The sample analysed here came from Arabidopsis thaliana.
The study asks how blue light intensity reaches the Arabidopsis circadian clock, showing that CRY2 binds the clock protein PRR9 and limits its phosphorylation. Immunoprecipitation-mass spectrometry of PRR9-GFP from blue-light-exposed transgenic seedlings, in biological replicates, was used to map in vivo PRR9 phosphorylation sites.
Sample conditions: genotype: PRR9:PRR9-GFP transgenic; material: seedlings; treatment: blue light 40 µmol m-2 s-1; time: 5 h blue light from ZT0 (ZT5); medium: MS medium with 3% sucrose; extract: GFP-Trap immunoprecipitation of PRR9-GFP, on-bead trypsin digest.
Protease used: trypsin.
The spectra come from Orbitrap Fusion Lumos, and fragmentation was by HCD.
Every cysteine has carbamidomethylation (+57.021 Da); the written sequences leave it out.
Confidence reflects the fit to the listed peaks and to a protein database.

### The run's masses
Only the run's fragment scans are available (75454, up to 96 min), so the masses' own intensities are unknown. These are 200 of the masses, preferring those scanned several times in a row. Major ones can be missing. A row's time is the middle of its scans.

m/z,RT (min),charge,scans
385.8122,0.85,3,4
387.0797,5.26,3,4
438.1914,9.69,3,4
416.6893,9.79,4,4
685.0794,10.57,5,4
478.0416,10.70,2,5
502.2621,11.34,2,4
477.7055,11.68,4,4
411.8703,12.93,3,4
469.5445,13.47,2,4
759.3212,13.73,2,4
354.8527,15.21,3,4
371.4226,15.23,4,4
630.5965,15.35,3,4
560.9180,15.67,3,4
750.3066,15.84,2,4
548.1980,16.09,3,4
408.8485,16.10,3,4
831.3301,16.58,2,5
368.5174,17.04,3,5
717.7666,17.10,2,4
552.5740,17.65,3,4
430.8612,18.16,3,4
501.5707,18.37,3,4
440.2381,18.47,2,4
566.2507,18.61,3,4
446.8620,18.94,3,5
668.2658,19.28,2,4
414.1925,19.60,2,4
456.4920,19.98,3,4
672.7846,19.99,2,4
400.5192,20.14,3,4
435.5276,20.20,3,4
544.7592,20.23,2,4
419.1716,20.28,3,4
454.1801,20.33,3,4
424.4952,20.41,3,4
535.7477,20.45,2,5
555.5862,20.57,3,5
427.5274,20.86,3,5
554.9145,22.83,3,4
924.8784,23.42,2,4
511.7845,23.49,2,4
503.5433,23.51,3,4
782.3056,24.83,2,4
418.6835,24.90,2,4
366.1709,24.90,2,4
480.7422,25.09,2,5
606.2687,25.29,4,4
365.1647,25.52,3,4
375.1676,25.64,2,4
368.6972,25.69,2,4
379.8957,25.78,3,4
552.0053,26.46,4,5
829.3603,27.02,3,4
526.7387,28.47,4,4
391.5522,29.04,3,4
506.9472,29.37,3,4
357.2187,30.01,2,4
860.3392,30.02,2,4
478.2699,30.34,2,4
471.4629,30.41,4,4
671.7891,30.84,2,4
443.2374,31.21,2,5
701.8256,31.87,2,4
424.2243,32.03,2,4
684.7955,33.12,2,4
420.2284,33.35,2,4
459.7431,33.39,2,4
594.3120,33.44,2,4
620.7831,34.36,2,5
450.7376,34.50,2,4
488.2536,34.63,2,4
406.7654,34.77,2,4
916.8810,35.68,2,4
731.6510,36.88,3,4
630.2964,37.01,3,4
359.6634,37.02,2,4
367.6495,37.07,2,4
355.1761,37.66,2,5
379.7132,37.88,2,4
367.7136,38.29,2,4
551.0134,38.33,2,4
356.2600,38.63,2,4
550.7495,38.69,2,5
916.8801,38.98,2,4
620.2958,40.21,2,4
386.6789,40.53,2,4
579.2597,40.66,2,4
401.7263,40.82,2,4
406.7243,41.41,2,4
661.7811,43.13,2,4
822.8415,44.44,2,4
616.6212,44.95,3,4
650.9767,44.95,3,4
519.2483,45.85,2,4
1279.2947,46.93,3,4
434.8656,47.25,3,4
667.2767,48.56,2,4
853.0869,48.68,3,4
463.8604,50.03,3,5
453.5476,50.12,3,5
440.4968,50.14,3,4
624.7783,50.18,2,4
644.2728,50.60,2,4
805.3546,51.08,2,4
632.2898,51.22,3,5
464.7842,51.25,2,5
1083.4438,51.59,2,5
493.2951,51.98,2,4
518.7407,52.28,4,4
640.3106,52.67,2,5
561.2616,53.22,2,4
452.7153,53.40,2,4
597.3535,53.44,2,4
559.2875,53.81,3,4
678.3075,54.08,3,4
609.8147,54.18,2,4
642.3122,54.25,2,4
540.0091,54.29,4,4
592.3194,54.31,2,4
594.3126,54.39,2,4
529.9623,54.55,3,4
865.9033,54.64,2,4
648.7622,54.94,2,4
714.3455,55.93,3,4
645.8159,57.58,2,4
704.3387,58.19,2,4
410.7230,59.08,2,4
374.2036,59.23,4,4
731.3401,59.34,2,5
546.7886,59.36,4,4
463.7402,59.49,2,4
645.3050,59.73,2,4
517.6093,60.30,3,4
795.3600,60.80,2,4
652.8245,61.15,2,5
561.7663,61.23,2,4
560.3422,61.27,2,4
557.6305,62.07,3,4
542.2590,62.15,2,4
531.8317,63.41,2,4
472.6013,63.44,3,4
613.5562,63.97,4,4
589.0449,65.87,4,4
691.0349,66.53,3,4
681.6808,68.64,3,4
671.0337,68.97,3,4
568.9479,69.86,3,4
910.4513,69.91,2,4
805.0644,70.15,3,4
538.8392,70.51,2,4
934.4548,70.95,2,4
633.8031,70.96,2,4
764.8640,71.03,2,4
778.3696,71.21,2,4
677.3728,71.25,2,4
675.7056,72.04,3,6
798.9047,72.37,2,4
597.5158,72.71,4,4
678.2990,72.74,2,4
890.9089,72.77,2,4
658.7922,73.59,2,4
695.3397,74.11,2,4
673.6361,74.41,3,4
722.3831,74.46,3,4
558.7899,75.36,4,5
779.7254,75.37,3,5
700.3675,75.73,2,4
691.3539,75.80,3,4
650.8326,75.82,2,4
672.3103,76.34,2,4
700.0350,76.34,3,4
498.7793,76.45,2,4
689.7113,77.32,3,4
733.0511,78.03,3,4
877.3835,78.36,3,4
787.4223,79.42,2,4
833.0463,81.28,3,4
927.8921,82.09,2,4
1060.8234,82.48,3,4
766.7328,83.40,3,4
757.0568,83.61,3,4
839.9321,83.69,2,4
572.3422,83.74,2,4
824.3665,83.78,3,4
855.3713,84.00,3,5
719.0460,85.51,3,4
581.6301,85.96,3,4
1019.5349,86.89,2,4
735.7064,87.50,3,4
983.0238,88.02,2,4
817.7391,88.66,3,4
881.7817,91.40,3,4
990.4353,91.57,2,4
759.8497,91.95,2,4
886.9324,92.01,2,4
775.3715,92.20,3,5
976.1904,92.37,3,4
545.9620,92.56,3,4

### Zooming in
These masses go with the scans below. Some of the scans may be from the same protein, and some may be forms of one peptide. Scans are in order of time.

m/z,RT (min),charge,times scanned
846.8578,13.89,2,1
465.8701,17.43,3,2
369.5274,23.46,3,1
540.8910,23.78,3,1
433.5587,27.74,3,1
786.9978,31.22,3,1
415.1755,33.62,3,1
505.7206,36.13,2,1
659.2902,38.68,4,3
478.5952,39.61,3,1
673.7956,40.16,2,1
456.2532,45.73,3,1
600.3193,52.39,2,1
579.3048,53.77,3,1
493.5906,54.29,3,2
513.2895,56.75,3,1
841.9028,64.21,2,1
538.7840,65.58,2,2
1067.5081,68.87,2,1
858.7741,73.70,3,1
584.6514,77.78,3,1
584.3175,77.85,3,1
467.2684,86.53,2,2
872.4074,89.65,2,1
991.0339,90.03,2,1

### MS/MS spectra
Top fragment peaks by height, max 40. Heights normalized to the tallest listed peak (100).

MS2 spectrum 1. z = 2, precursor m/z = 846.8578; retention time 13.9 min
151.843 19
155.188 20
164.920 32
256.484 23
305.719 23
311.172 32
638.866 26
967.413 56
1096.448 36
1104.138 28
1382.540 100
Fragment matches:
- 311.17: b3+
- 967.41: y10+
- 1096.45: y11+
- 1382.54: y14+
Peptide call: NPVGDNEGSSEGSSNSR, low, 60%

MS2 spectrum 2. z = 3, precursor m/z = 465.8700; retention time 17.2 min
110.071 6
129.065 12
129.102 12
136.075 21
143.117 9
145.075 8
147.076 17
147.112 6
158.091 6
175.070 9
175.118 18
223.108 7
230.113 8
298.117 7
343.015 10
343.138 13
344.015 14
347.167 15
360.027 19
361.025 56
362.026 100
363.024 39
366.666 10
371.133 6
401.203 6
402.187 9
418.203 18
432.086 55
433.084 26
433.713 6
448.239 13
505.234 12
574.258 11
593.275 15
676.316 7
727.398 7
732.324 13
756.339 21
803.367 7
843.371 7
Fragment matches: nothing assigned
Peptide call: no peptide assigned

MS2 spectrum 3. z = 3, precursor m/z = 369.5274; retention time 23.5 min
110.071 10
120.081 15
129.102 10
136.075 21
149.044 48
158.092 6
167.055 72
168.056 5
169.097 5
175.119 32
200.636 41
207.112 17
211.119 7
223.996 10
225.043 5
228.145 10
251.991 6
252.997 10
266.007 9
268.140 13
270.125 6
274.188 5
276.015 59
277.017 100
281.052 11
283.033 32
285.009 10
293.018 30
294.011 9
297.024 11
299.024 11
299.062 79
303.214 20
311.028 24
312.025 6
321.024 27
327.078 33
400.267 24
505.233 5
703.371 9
Fragment matches:
- 120.08: imm. F
- 158.09: y1-NH3+
- 169.10: b2+
- 175.12: y1+
- 200.64: y3++
- 303.21: y2+
- 400.27: y3+
- 703.37: y6+
Peptide call: APSFTSDPKR picked at isotope +1, very high, 98%

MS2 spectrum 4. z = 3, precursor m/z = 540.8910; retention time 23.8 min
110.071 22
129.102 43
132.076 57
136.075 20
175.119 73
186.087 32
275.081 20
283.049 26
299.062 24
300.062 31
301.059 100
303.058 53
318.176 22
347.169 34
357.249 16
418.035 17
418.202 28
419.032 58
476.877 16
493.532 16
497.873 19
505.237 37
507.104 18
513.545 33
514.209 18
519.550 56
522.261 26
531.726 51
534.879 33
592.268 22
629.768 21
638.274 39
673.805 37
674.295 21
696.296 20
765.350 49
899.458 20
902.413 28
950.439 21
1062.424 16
Fragment matches:
- 110.07: imm. H
- 129.10: y1-H2O+
- 275.08: b2+
- 318.18: y4+
- 505.24: y6-NH3+
- 522.26: y6+
- 531.73: y10++
- 629.77: y12-NH3++
- 638.27: y12++
- 673.81: y13++
- 765.35: y8+
- 902.41: y9+
- 1062.42: y10+
Peptide call: NCANVCHNEGFGGGK, very high, 99%

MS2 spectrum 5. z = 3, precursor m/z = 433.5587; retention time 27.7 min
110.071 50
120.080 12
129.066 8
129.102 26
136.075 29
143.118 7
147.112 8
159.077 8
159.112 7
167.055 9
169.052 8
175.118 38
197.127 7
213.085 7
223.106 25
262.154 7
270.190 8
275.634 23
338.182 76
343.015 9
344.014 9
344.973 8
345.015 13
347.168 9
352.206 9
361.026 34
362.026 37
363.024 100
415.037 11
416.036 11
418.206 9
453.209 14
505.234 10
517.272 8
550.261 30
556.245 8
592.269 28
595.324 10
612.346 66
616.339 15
Fragment matches:
- 110.07: imm. H
- 136.08: imm. Y
- 175.12: y1+
- 213.09: internal PD
- 270.19: b2+
- 275.63: y4++
- 338.18: y2+
- 453.21: y3+
- 550.26: y4+
- 595.32: b5-NH3+
- 612.35: b5+
Peptide call: RLQVDHPDYR, very high, 99%

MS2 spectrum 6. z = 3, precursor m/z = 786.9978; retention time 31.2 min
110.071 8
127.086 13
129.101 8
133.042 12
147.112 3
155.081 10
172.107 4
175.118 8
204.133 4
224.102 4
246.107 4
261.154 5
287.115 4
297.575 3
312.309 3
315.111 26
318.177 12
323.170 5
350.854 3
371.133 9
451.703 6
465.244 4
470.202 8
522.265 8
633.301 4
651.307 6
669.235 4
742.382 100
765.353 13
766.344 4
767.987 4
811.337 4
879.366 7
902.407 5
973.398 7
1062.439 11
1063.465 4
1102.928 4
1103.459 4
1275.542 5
Compared with scan 4, this peptide measures about 738.32 Da heavier. The peaks in common include scan 4's y4+, y6+, y8+, y9+ and y10+.
Fragment matches:
- 110.07: imm. H
- 127.09: a2+
- 129.10: y1-H2O+
- 133.04: imm. C(cam)
- 147.11: y1+
- 155.08: b2+
- 204.13: y2+
- 261.15: y3+
- 287.12: a3+
- 315.11: b3+
- 318.18: y4+
- 451.70: y9++
- 465.24: y5+
- 522.27: y6+
- 633.30: y7-H2O+
- 651.31: y7+
- 765.35: y8+
- 767.99: y21+++
- 879.37: y16++
- 902.41: y9+
- 973.40: y18++
- 1062.44: y10+
- 1275.54: y12+
Peptide call: GPCVSTHNCANVCHNEGFGGGK, very high, 99%

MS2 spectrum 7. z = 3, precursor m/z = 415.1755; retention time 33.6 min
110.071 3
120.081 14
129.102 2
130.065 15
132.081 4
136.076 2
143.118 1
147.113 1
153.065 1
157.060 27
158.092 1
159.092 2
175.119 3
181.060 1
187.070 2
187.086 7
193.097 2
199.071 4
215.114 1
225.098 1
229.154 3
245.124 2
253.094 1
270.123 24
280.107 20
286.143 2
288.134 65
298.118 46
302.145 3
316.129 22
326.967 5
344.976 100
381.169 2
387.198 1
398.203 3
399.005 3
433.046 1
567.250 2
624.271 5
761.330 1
Fragment matches:
- 110.07: imm. H
- 120.08: imm. F
- 136.08: imm. Y
- 158.09: y1-NH3+
- 175.12: y1+
- 187.09: b2-H2O+
- 381.17: y7++
- 567.25: y5+
- 624.27: y6+
- 761.33: y7+
Peptide call: FGYDHGGGYDR, high, 90%

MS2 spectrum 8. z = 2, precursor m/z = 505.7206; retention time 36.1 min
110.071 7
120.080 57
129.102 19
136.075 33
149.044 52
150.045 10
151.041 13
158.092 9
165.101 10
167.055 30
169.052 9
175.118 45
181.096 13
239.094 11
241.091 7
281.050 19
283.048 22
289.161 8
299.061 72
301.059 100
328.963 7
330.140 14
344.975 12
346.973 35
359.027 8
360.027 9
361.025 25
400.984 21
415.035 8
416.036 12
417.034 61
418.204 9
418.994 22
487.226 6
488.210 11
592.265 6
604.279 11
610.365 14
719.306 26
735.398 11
Fragment matches:
- 136.08: imm. Y
- 158.09: y1-NH3+
- 175.12: y1+
- 289.16: y3+
- 418.20: y4+
- 604.28: y5+
- 719.31: y6+
Peptide call: YQDWEGGR, very high, 99%

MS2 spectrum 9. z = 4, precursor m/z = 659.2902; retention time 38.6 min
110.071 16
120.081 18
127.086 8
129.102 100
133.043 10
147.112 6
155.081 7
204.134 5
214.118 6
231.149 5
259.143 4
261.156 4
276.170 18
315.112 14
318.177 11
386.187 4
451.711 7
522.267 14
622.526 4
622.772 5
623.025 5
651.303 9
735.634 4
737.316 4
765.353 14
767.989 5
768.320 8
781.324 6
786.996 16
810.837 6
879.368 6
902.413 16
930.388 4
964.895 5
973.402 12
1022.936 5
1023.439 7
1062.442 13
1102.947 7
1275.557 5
Compared with scan 6, the neutral mass is about 275.16 Da heavier. Shared peaks include that scan's y8+, y9+, y9++, y10+, y12+, y16++, y18++ and y21+++.
Fragment matches:
- 110.07: imm. H
- 120.08: imm. F
- 127.09: internal GP-CO
- 129.10: y1-H2O+
- 133.04: imm. C(cam)
- 147.11: y1+
- 155.08: internal GP
- 204.13: y2+
- 214.12: internal NV
- 259.14: b2-NH3+
- 261.16: y3+
- 276.17: b2+
- 315.11: internal GPC
- 318.18: y4+
- 451.71: y9++
- 522.27: y6+
- 622.53: y23++++
- 622.77: y23++++ isotope
- 623.03: y23++++ 2nd isotope
- 651.30: y7+
- 735.63: y20+++
- 737.32: b13++
- 765.35: y8+
- 767.99: y21+++
- 768.32: y21+++ isotope
- 787.00: y22+++
- 810.84: y15++
- 879.37: y16++
- 902.41: y9+
- 964.90: y18-NH3++
- 973.40: y18++
- 1022.94: y19++
- 1023.44: y19++ isotope
- 1062.44: y10+
- 1102.95: y20++
- 1275.56: y12+
Peptide call: FKGPCVSTHNCANVCHNEGFGGGK, very high, 99%

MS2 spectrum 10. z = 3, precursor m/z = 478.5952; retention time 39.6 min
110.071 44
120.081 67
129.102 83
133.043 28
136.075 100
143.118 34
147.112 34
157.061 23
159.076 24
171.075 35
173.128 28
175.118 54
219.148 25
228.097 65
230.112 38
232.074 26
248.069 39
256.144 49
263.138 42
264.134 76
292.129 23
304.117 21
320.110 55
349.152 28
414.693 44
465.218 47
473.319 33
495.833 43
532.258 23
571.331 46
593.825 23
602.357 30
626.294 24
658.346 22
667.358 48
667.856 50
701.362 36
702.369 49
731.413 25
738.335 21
Fragment matches:
- 120.08: imm. F
- 129.10: y1-H2O+
- 147.11: y1+
- 219.15: a2+
- 473.32: y4+
- 571.33: b5+
- 593.83: y10++
- 602.36: y5+
- 658.35: y11-H2O++
- 667.36: y11++
- 667.86: y11++ isotope
- 702.37: b6+
- 731.41: y6+
Peptide call: VFRPAMEEGIRK picked at isotope +1, very high, 99%

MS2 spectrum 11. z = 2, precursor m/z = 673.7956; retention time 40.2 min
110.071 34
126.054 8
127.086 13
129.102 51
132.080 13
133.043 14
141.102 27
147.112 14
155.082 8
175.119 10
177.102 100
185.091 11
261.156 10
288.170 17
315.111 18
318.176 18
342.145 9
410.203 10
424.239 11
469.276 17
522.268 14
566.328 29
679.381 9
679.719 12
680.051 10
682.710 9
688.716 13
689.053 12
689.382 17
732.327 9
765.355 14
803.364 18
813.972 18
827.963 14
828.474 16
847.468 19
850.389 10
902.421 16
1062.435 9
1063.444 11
Against scan 4, this peptide measures about 274.07 Da lighter. Shared peaks include that scan's y4+, y6+, y8+, y9+ and y10+.
Fragment matches:
- 110.07: imm. H
- 129.10: y1-H2O+
- 133.04: imm. C(cam)
- 147.11: y1+
- 261.16: y3+
- 318.18: y4+
- 522.27: y6+
- 765.36: y8+
- 902.42: y9+
- 1062.44: y10+
- 1063.44: y10+ isotope
Peptide call: ANVCHNEGFGGGK, very high, 99%

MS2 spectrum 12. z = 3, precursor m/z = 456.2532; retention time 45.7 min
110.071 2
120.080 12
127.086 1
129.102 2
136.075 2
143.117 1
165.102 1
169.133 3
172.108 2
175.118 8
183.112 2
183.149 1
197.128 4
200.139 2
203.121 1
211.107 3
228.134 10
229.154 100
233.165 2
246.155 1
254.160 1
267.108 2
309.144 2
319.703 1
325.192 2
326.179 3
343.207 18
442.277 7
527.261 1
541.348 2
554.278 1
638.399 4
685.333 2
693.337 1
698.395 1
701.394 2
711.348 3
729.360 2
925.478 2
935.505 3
Fragment matches:
- 110.07: imm. H
- 120.08: imm. F
- 172.11: y3++
- 175.12: y1+
- 233.17: a2+
- 246.16: y2+
- 319.70: y6++
- 326.18: y3-NH3+
- 343.21: y3+
- 442.28: y4+
- 527.26: b4+
- 541.35: y5+
- 638.40: y6+
- 711.35: b6-H2O+
- 729.36: b6+
- 925.48: b8+
Peptide call: FLEHTTPVVPAR, very high, 99%

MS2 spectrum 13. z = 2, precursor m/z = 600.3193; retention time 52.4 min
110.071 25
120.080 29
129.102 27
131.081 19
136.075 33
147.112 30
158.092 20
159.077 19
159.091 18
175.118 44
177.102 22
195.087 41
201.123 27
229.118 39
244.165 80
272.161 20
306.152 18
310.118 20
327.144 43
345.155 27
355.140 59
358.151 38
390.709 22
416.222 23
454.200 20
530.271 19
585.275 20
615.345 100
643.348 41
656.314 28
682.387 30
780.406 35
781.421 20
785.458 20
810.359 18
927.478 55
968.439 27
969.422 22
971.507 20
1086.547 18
Fragment matches:
- 129.10: y1-H2O+
- 147.11: y1+
- 201.12: a2+
- 229.12: b2+
- 272.16: a3+
- 454.20: b5-H2O+
- 615.35: y6+
- 785.46: y8+
- 971.51: y10+
- 1086.55: y11+
Peptide call: IDADGLPSVGQK, high, 90%

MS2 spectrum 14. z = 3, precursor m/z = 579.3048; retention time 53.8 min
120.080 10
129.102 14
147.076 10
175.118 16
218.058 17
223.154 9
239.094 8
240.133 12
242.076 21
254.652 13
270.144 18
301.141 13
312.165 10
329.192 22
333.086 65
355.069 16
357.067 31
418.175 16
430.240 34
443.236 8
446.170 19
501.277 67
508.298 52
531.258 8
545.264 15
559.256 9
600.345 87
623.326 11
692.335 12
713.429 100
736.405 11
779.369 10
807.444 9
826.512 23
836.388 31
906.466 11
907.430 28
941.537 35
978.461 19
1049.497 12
Fragment matches:
- 175.12: y1+
- 240.13: b2-H2O+
- 254.65: y4++
- 270.14: b5-H2O++
- 312.17: y5++
- 508.30: y4+
- 623.33: y5+
- 736.41: y6+
- 807.44: y7+
Peptide call: EKIDAAATEALDPHVR, high, 90%

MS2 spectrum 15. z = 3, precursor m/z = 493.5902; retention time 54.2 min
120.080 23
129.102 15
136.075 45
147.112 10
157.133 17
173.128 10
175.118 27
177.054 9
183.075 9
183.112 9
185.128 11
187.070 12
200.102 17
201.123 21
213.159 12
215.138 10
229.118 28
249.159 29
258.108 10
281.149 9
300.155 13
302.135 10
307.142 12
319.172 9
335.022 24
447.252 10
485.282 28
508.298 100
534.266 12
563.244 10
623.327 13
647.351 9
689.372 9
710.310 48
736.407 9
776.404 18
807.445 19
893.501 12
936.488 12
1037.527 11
Against scan 14, this peptide measures about 257.14 Da lighter. Recurring here: scan 14's y1+, y4+, y5+, y6+ and y7+.
Fragment matches:
- 175.12: y1+
- 201.12: a2+
- 229.12: b2+
- 258.11: internal DAA
- 300.16: b3+
- 302.14: internal ATE
- 508.30: y4+
- 623.33: y5+
- 736.41: y6+
- 807.45: y7+
- 936.49: y8+
- 1037.53: y9+
Peptide call: IDAAATEALDPHVR, very high, 99%

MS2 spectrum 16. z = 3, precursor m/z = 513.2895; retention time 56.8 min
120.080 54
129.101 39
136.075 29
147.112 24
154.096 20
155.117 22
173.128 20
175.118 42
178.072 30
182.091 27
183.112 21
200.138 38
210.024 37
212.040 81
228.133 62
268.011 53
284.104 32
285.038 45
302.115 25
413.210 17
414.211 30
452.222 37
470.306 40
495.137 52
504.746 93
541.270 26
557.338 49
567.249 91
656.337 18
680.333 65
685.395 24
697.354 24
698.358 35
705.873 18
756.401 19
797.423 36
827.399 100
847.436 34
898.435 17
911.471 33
Fragment matches:
- 136.08: imm. Y
- 175.12: y1+
- 414.21: b3+
- 470.31: y4+
- 557.34: y5+
- 685.40: y6+
- 756.40: b6+
Peptide call: IYHLQTPQSPVVR, high, 90%
Likely co-fragmented peptide: QAFLDNYR, charge 2, m/z 513.75; its peaks: y3+ 452.22, y4+ 567.25, y5+ 680.33, y6+ 827.40, y7+ 898.44

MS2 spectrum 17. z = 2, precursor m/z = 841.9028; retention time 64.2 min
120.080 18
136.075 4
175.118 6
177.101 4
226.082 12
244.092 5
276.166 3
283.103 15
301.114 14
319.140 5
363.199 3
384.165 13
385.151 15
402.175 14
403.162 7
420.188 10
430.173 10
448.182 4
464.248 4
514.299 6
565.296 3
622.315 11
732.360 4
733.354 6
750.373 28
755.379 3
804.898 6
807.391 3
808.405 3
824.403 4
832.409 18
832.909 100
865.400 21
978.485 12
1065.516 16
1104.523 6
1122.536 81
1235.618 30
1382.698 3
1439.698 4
Fragment matches:
- 120.08: imm. F
- 175.12: y1+
- 226.08: b2-H2O+
- 244.09: b2+
- 276.17: y2+
- 283.10: b3-H2O+
- 301.11: b3+
- 319.14: internal NGF
- 363.20: y3+
- 420.19: a4+
- 430.17: b4-H2O+
- 448.18: b4+
- 464.25: y4+
- 565.30: y5+
- 622.32: y6+
- 732.36: y7-H2O+
- 733.35: y7-NH3+
- 750.37: y7+
- 865.40: y8+
- 978.49: y9+
- 1065.52: y10+
- 1104.52: y11-H2O+
- 1122.54: y11+
- 1235.62: y12+
- 1382.70: y13+
- 1439.70: y14+
Peptide call: ENGFIGSIDQGTTSTR, very high, 99%

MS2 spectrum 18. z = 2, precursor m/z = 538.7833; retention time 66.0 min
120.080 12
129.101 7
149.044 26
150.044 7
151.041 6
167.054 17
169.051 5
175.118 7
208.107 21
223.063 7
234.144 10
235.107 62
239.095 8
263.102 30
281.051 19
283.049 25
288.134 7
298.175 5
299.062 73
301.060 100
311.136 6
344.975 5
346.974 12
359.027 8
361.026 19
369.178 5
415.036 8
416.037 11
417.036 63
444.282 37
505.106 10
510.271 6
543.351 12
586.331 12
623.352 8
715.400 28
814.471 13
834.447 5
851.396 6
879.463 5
Fragment matches:
- 120.08: imm. F
- 129.10: y1-H2O+
- 234.14: y2+
- 235.11: a2+
- 263.10: b2+
- 298.18: internal PLS
- 369.18: internal GDVP
- 444.28: y4+
- 543.35: y5+
- 715.40: y7+
- 814.47: y8+
Peptide call: DFVGDVPLSK, very high, 99%

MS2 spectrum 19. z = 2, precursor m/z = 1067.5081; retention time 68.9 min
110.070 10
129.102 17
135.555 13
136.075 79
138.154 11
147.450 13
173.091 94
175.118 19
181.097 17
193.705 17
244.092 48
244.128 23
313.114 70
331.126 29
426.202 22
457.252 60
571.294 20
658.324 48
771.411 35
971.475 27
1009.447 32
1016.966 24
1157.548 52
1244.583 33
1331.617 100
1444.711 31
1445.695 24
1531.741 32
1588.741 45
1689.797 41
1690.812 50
Fragment matches:
- 175.12: y1+
- 244.09: b2+
- 313.11: b3-H2O+
- 331.13: b3+
- 426.20: b4-H2O+
- 457.25: y4+
- 571.29: y5+
- 658.32: y6+
- 771.41: y7+
- 971.48: y9+
- 1157.55: y11+
- 1244.58: y12+
- 1331.62: y13+
- 1444.71: y14+
- 1531.74: y15+
- 1588.74: y16+
- 1689.80: y17+
- 1690.81: y17+ isotope
Peptide call: DQSITGSLSSGEAEISNPQGR picked at isotope +1, very high, 99%

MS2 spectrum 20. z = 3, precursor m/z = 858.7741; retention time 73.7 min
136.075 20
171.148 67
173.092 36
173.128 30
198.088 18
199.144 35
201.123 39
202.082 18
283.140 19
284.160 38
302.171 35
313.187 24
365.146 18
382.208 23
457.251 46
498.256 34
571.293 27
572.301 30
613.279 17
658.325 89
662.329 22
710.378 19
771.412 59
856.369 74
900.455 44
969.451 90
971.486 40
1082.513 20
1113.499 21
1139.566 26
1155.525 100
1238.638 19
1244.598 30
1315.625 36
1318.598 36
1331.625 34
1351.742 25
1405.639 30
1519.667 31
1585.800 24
Fragment matches:
- 173.13: a2+
- 201.12: b2+
- 283.14: internal PQG
- 284.16: internal SIT-H2O
- 302.17: internal SIT
- 457.25: y4+
- 571.29: y5+
- 658.33: y6+
- 771.41: y7+
- 900.46: y8+
- 971.49: y9+
- 1082.51: y10-H2O+
- 1244.60: y12+
- 1331.63: y13+
- 1585.80: b16-H2O+
Peptide call: ISLKDQSITGSLSSGEAEISNPQGR, high, 90%
Likely co-fragmented peptide: VVNSYWLNEDSTYK, charge 2, m/z 859.41; its peaks: b2+ 199.14, b3+ 313.19, y4+ 498.26, y5+ 613.28, y7+ 856.37, y8+ 969.45, y9+ 1155.53, y10+ 1318.60, y12+ 1519.67

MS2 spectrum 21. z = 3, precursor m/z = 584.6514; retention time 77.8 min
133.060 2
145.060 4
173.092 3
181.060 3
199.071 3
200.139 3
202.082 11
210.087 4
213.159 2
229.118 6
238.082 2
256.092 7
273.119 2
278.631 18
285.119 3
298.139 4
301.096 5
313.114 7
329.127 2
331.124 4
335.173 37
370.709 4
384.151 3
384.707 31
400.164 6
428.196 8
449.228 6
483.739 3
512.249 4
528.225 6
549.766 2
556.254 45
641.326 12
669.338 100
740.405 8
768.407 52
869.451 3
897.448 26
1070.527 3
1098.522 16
Fragment matches: nothing assigned
Peptide call: none found

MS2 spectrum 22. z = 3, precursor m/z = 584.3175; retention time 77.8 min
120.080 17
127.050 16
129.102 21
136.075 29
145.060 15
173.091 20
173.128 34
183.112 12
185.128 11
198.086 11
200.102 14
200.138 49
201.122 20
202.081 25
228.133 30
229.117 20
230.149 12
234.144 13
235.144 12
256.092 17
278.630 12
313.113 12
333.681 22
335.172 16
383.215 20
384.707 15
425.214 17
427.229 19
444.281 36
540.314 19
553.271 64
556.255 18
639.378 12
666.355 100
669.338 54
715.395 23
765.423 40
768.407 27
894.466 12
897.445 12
Relative to scan 18, this peptide measures about 674.38 Da heavier. Recurring here: that scan's y2+, y4+ and y7+.
Fragment matches:
- 120.08: imm. F
- 129.10: y1-H2O+
- 136.08: imm. Y
- 200.14: a2+
- 228.13: b2+
- 234.14: y2+
- 444.28: y4+
- 715.40: y7+
Peptide call: NLYVGKDFVGDVPLSK, high, 90%

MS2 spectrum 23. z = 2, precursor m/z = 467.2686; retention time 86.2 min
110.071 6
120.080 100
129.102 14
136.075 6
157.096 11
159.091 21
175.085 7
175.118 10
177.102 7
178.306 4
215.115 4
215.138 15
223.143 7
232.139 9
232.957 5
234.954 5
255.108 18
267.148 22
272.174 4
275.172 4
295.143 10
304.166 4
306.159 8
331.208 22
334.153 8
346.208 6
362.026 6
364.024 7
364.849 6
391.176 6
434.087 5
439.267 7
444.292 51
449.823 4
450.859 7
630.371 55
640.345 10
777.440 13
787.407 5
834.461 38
Fragment matches:
- 120.08: imm. F
- 129.10: a2+
- 157.10: b2+
- 159.09: imm. W
- 175.12: y1+
- 215.12: y2-NH3+
- 232.14: y2+
- 304.17: b3+
- 306.16: internal FW-CO
- 331.21: y3+
- 334.15: internal FW
- 391.18: internal GFW
- 444.29: y4+
- 630.37: y5+
- 777.44: y6+
- 834.46: y7+
Peptide call: VGFWIVGR, very high, 99%

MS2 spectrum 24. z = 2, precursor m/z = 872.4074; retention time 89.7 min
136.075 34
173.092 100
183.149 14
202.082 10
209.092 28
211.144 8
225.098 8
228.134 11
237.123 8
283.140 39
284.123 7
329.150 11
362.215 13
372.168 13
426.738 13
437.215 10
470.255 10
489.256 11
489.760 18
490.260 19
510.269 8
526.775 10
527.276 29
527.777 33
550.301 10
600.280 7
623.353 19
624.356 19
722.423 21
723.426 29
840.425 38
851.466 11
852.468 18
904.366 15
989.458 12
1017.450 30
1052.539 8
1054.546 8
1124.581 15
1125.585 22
Fragment matches:
- 136.08: imm. Y
- 225.10: b2+
- 329.15: y2+
- 372.17: b3+
- 600.28: b5+
- 904.37: b8+
- 989.46: a9+
- 1017.45: b9+
Peptide call: SHFVESCGLPISTYF, high, 90%

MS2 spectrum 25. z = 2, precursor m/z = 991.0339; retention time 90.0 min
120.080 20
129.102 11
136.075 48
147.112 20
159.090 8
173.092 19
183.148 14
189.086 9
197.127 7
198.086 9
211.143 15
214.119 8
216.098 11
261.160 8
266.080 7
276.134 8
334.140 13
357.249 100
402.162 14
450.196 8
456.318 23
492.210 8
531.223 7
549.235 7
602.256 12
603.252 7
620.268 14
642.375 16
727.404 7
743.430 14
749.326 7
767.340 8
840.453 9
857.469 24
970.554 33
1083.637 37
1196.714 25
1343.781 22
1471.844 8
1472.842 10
Fragment matches:
- 120.08: imm. F
- 129.10: y1-H2O+
- 136.08: imm. Y
- 147.11: y1+
- 183.15: internal PI-CO
- 189.09: b2+
- 197.13: internal VP
- 198.09: internal NT-H2O
- 211.14: internal PI
- 216.10: internal NT
- 261.16: internal FI
- 276.13: internal GAF
- 334.14: b3-H2O+
- 357.25: y3+
- 402.16: internal NTGE
- 456.32: y4+
- 492.21: b5-H2O+
- 549.24: b6-H2O+
- 620.27: b7-H2O+
- 642.38: y6+
- 743.43: y7+
- 767.34: b8-H2O+
- 840.45: y8-NH3+
- 857.47: y8+
- 970.55: y9+
- 1083.64: y10+
- 1196.71: y11+
- 1343.78: y12+
- 1471.84: y14+
- 1472.84: y14+ isotope
Peptide call: STYGTGAFILLNTGEVPIK, very high, 99%

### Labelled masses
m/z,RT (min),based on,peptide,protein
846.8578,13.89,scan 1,NPVGDNEGSSEGSSNSR (uncertain),"Uncharacterized protein At5g49220 (Q8VZK6), if the peptide is right"
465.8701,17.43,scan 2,unlabelled,-
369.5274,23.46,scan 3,APSFTSDPKR picked at isotope +1,SE
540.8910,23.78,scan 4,NCANVCHNEGFGGGK,PDF2.3
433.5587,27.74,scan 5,RLQVDHPDYR,Uncharacterized protein At5g49220 (Q8VZK6)
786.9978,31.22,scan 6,GPCVSTHNCANVCHNEGFGGGK,PDF2.3
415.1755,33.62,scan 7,FGYDHGGGYDR,SE
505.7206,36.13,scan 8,YQDWEGGR,SE
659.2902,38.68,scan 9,FKGPCVSTHNCANVCHNEGFGGGK,PDF2.3
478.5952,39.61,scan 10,VFRPAMEEGIRK picked at isotope +1,GLPK
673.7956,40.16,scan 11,ANVCHNEGFGGGK,PDF2.3
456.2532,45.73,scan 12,FLEHTTPVVPAR,Uncharacterized protein At5g49220 (Q8VZK6)
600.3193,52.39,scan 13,IDADGLPSVGQK,NRPA2
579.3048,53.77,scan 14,EKIDAAATEALDPHVR,SE
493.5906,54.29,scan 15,IDAAATEALDPHVR,SE
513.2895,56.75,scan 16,IYHLQTPQSPVVR,NRPA2
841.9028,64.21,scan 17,ENGFIGSIDQGTTSTR,GLPK
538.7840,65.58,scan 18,DFVGDVPLSK,PUMP1
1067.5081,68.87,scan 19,DQSITGSLSSGEAEISNPQGR picked at isotope +1,Uncharacterized protein At5g49220 (Q8VZK6)
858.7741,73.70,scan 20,ISLKDQSITGSLSSGEAEISNPQGR,Uncharacterized protein At5g49220 (Q8VZK6)
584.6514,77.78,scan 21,unlabelled,-
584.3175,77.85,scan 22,NLYVGKDFVGDVPLSK,PUMP1
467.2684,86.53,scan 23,VGFWIVGR,NRPA2
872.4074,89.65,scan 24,SHFVESCGLPISTYF,GLPK
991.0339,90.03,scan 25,STYGTGAFILLNTGEVPIK,GLPK

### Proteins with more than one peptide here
- Scans 3, 7, 8, 14 and 15: 5 peptides of Serrate RNA effector molecule (SE, Q9ZVD0). These scans cover residues 140-150, 171-178, 329-338 and 472-487 of its 720 residues.
- Scans 4, 6, 9 and 11: 4 peptides of Defensin-like protein 1 (PDF2.3, Q9ZUL7). These scans cover residues 40-63 of its 77 residues.
- Scans 5, 12, 19 and 20: 4 peptides of Uncharacterized protein At5g49220 (At5g49220, Q8VZK6). These scans cover residues 112-123, 231-255 and 390-399 of its 409 residues. Scan 1 may belong here too.
- Scans 10, 17, 24 and 25: 4 peptides of Glycerol kinase (GLPK, Q9M8L4). These scans cover residues 4-19, 130-144, 272-290 and 490-501 of its 522 residues.
- Scans 13, 16 and 23: 3 peptides of DNA-directed RNA polymerase I subunit 2 (NRPA2, F4I366). These scans cover residues 223-230, 729-741 and 825-836 of its 1178 residues.
- Scans 18 and 22: 2 peptides of Mitochondrial uncoupling protein 1 (PUMP1, O81845). These scans cover residues 101-116 of its 306 residues.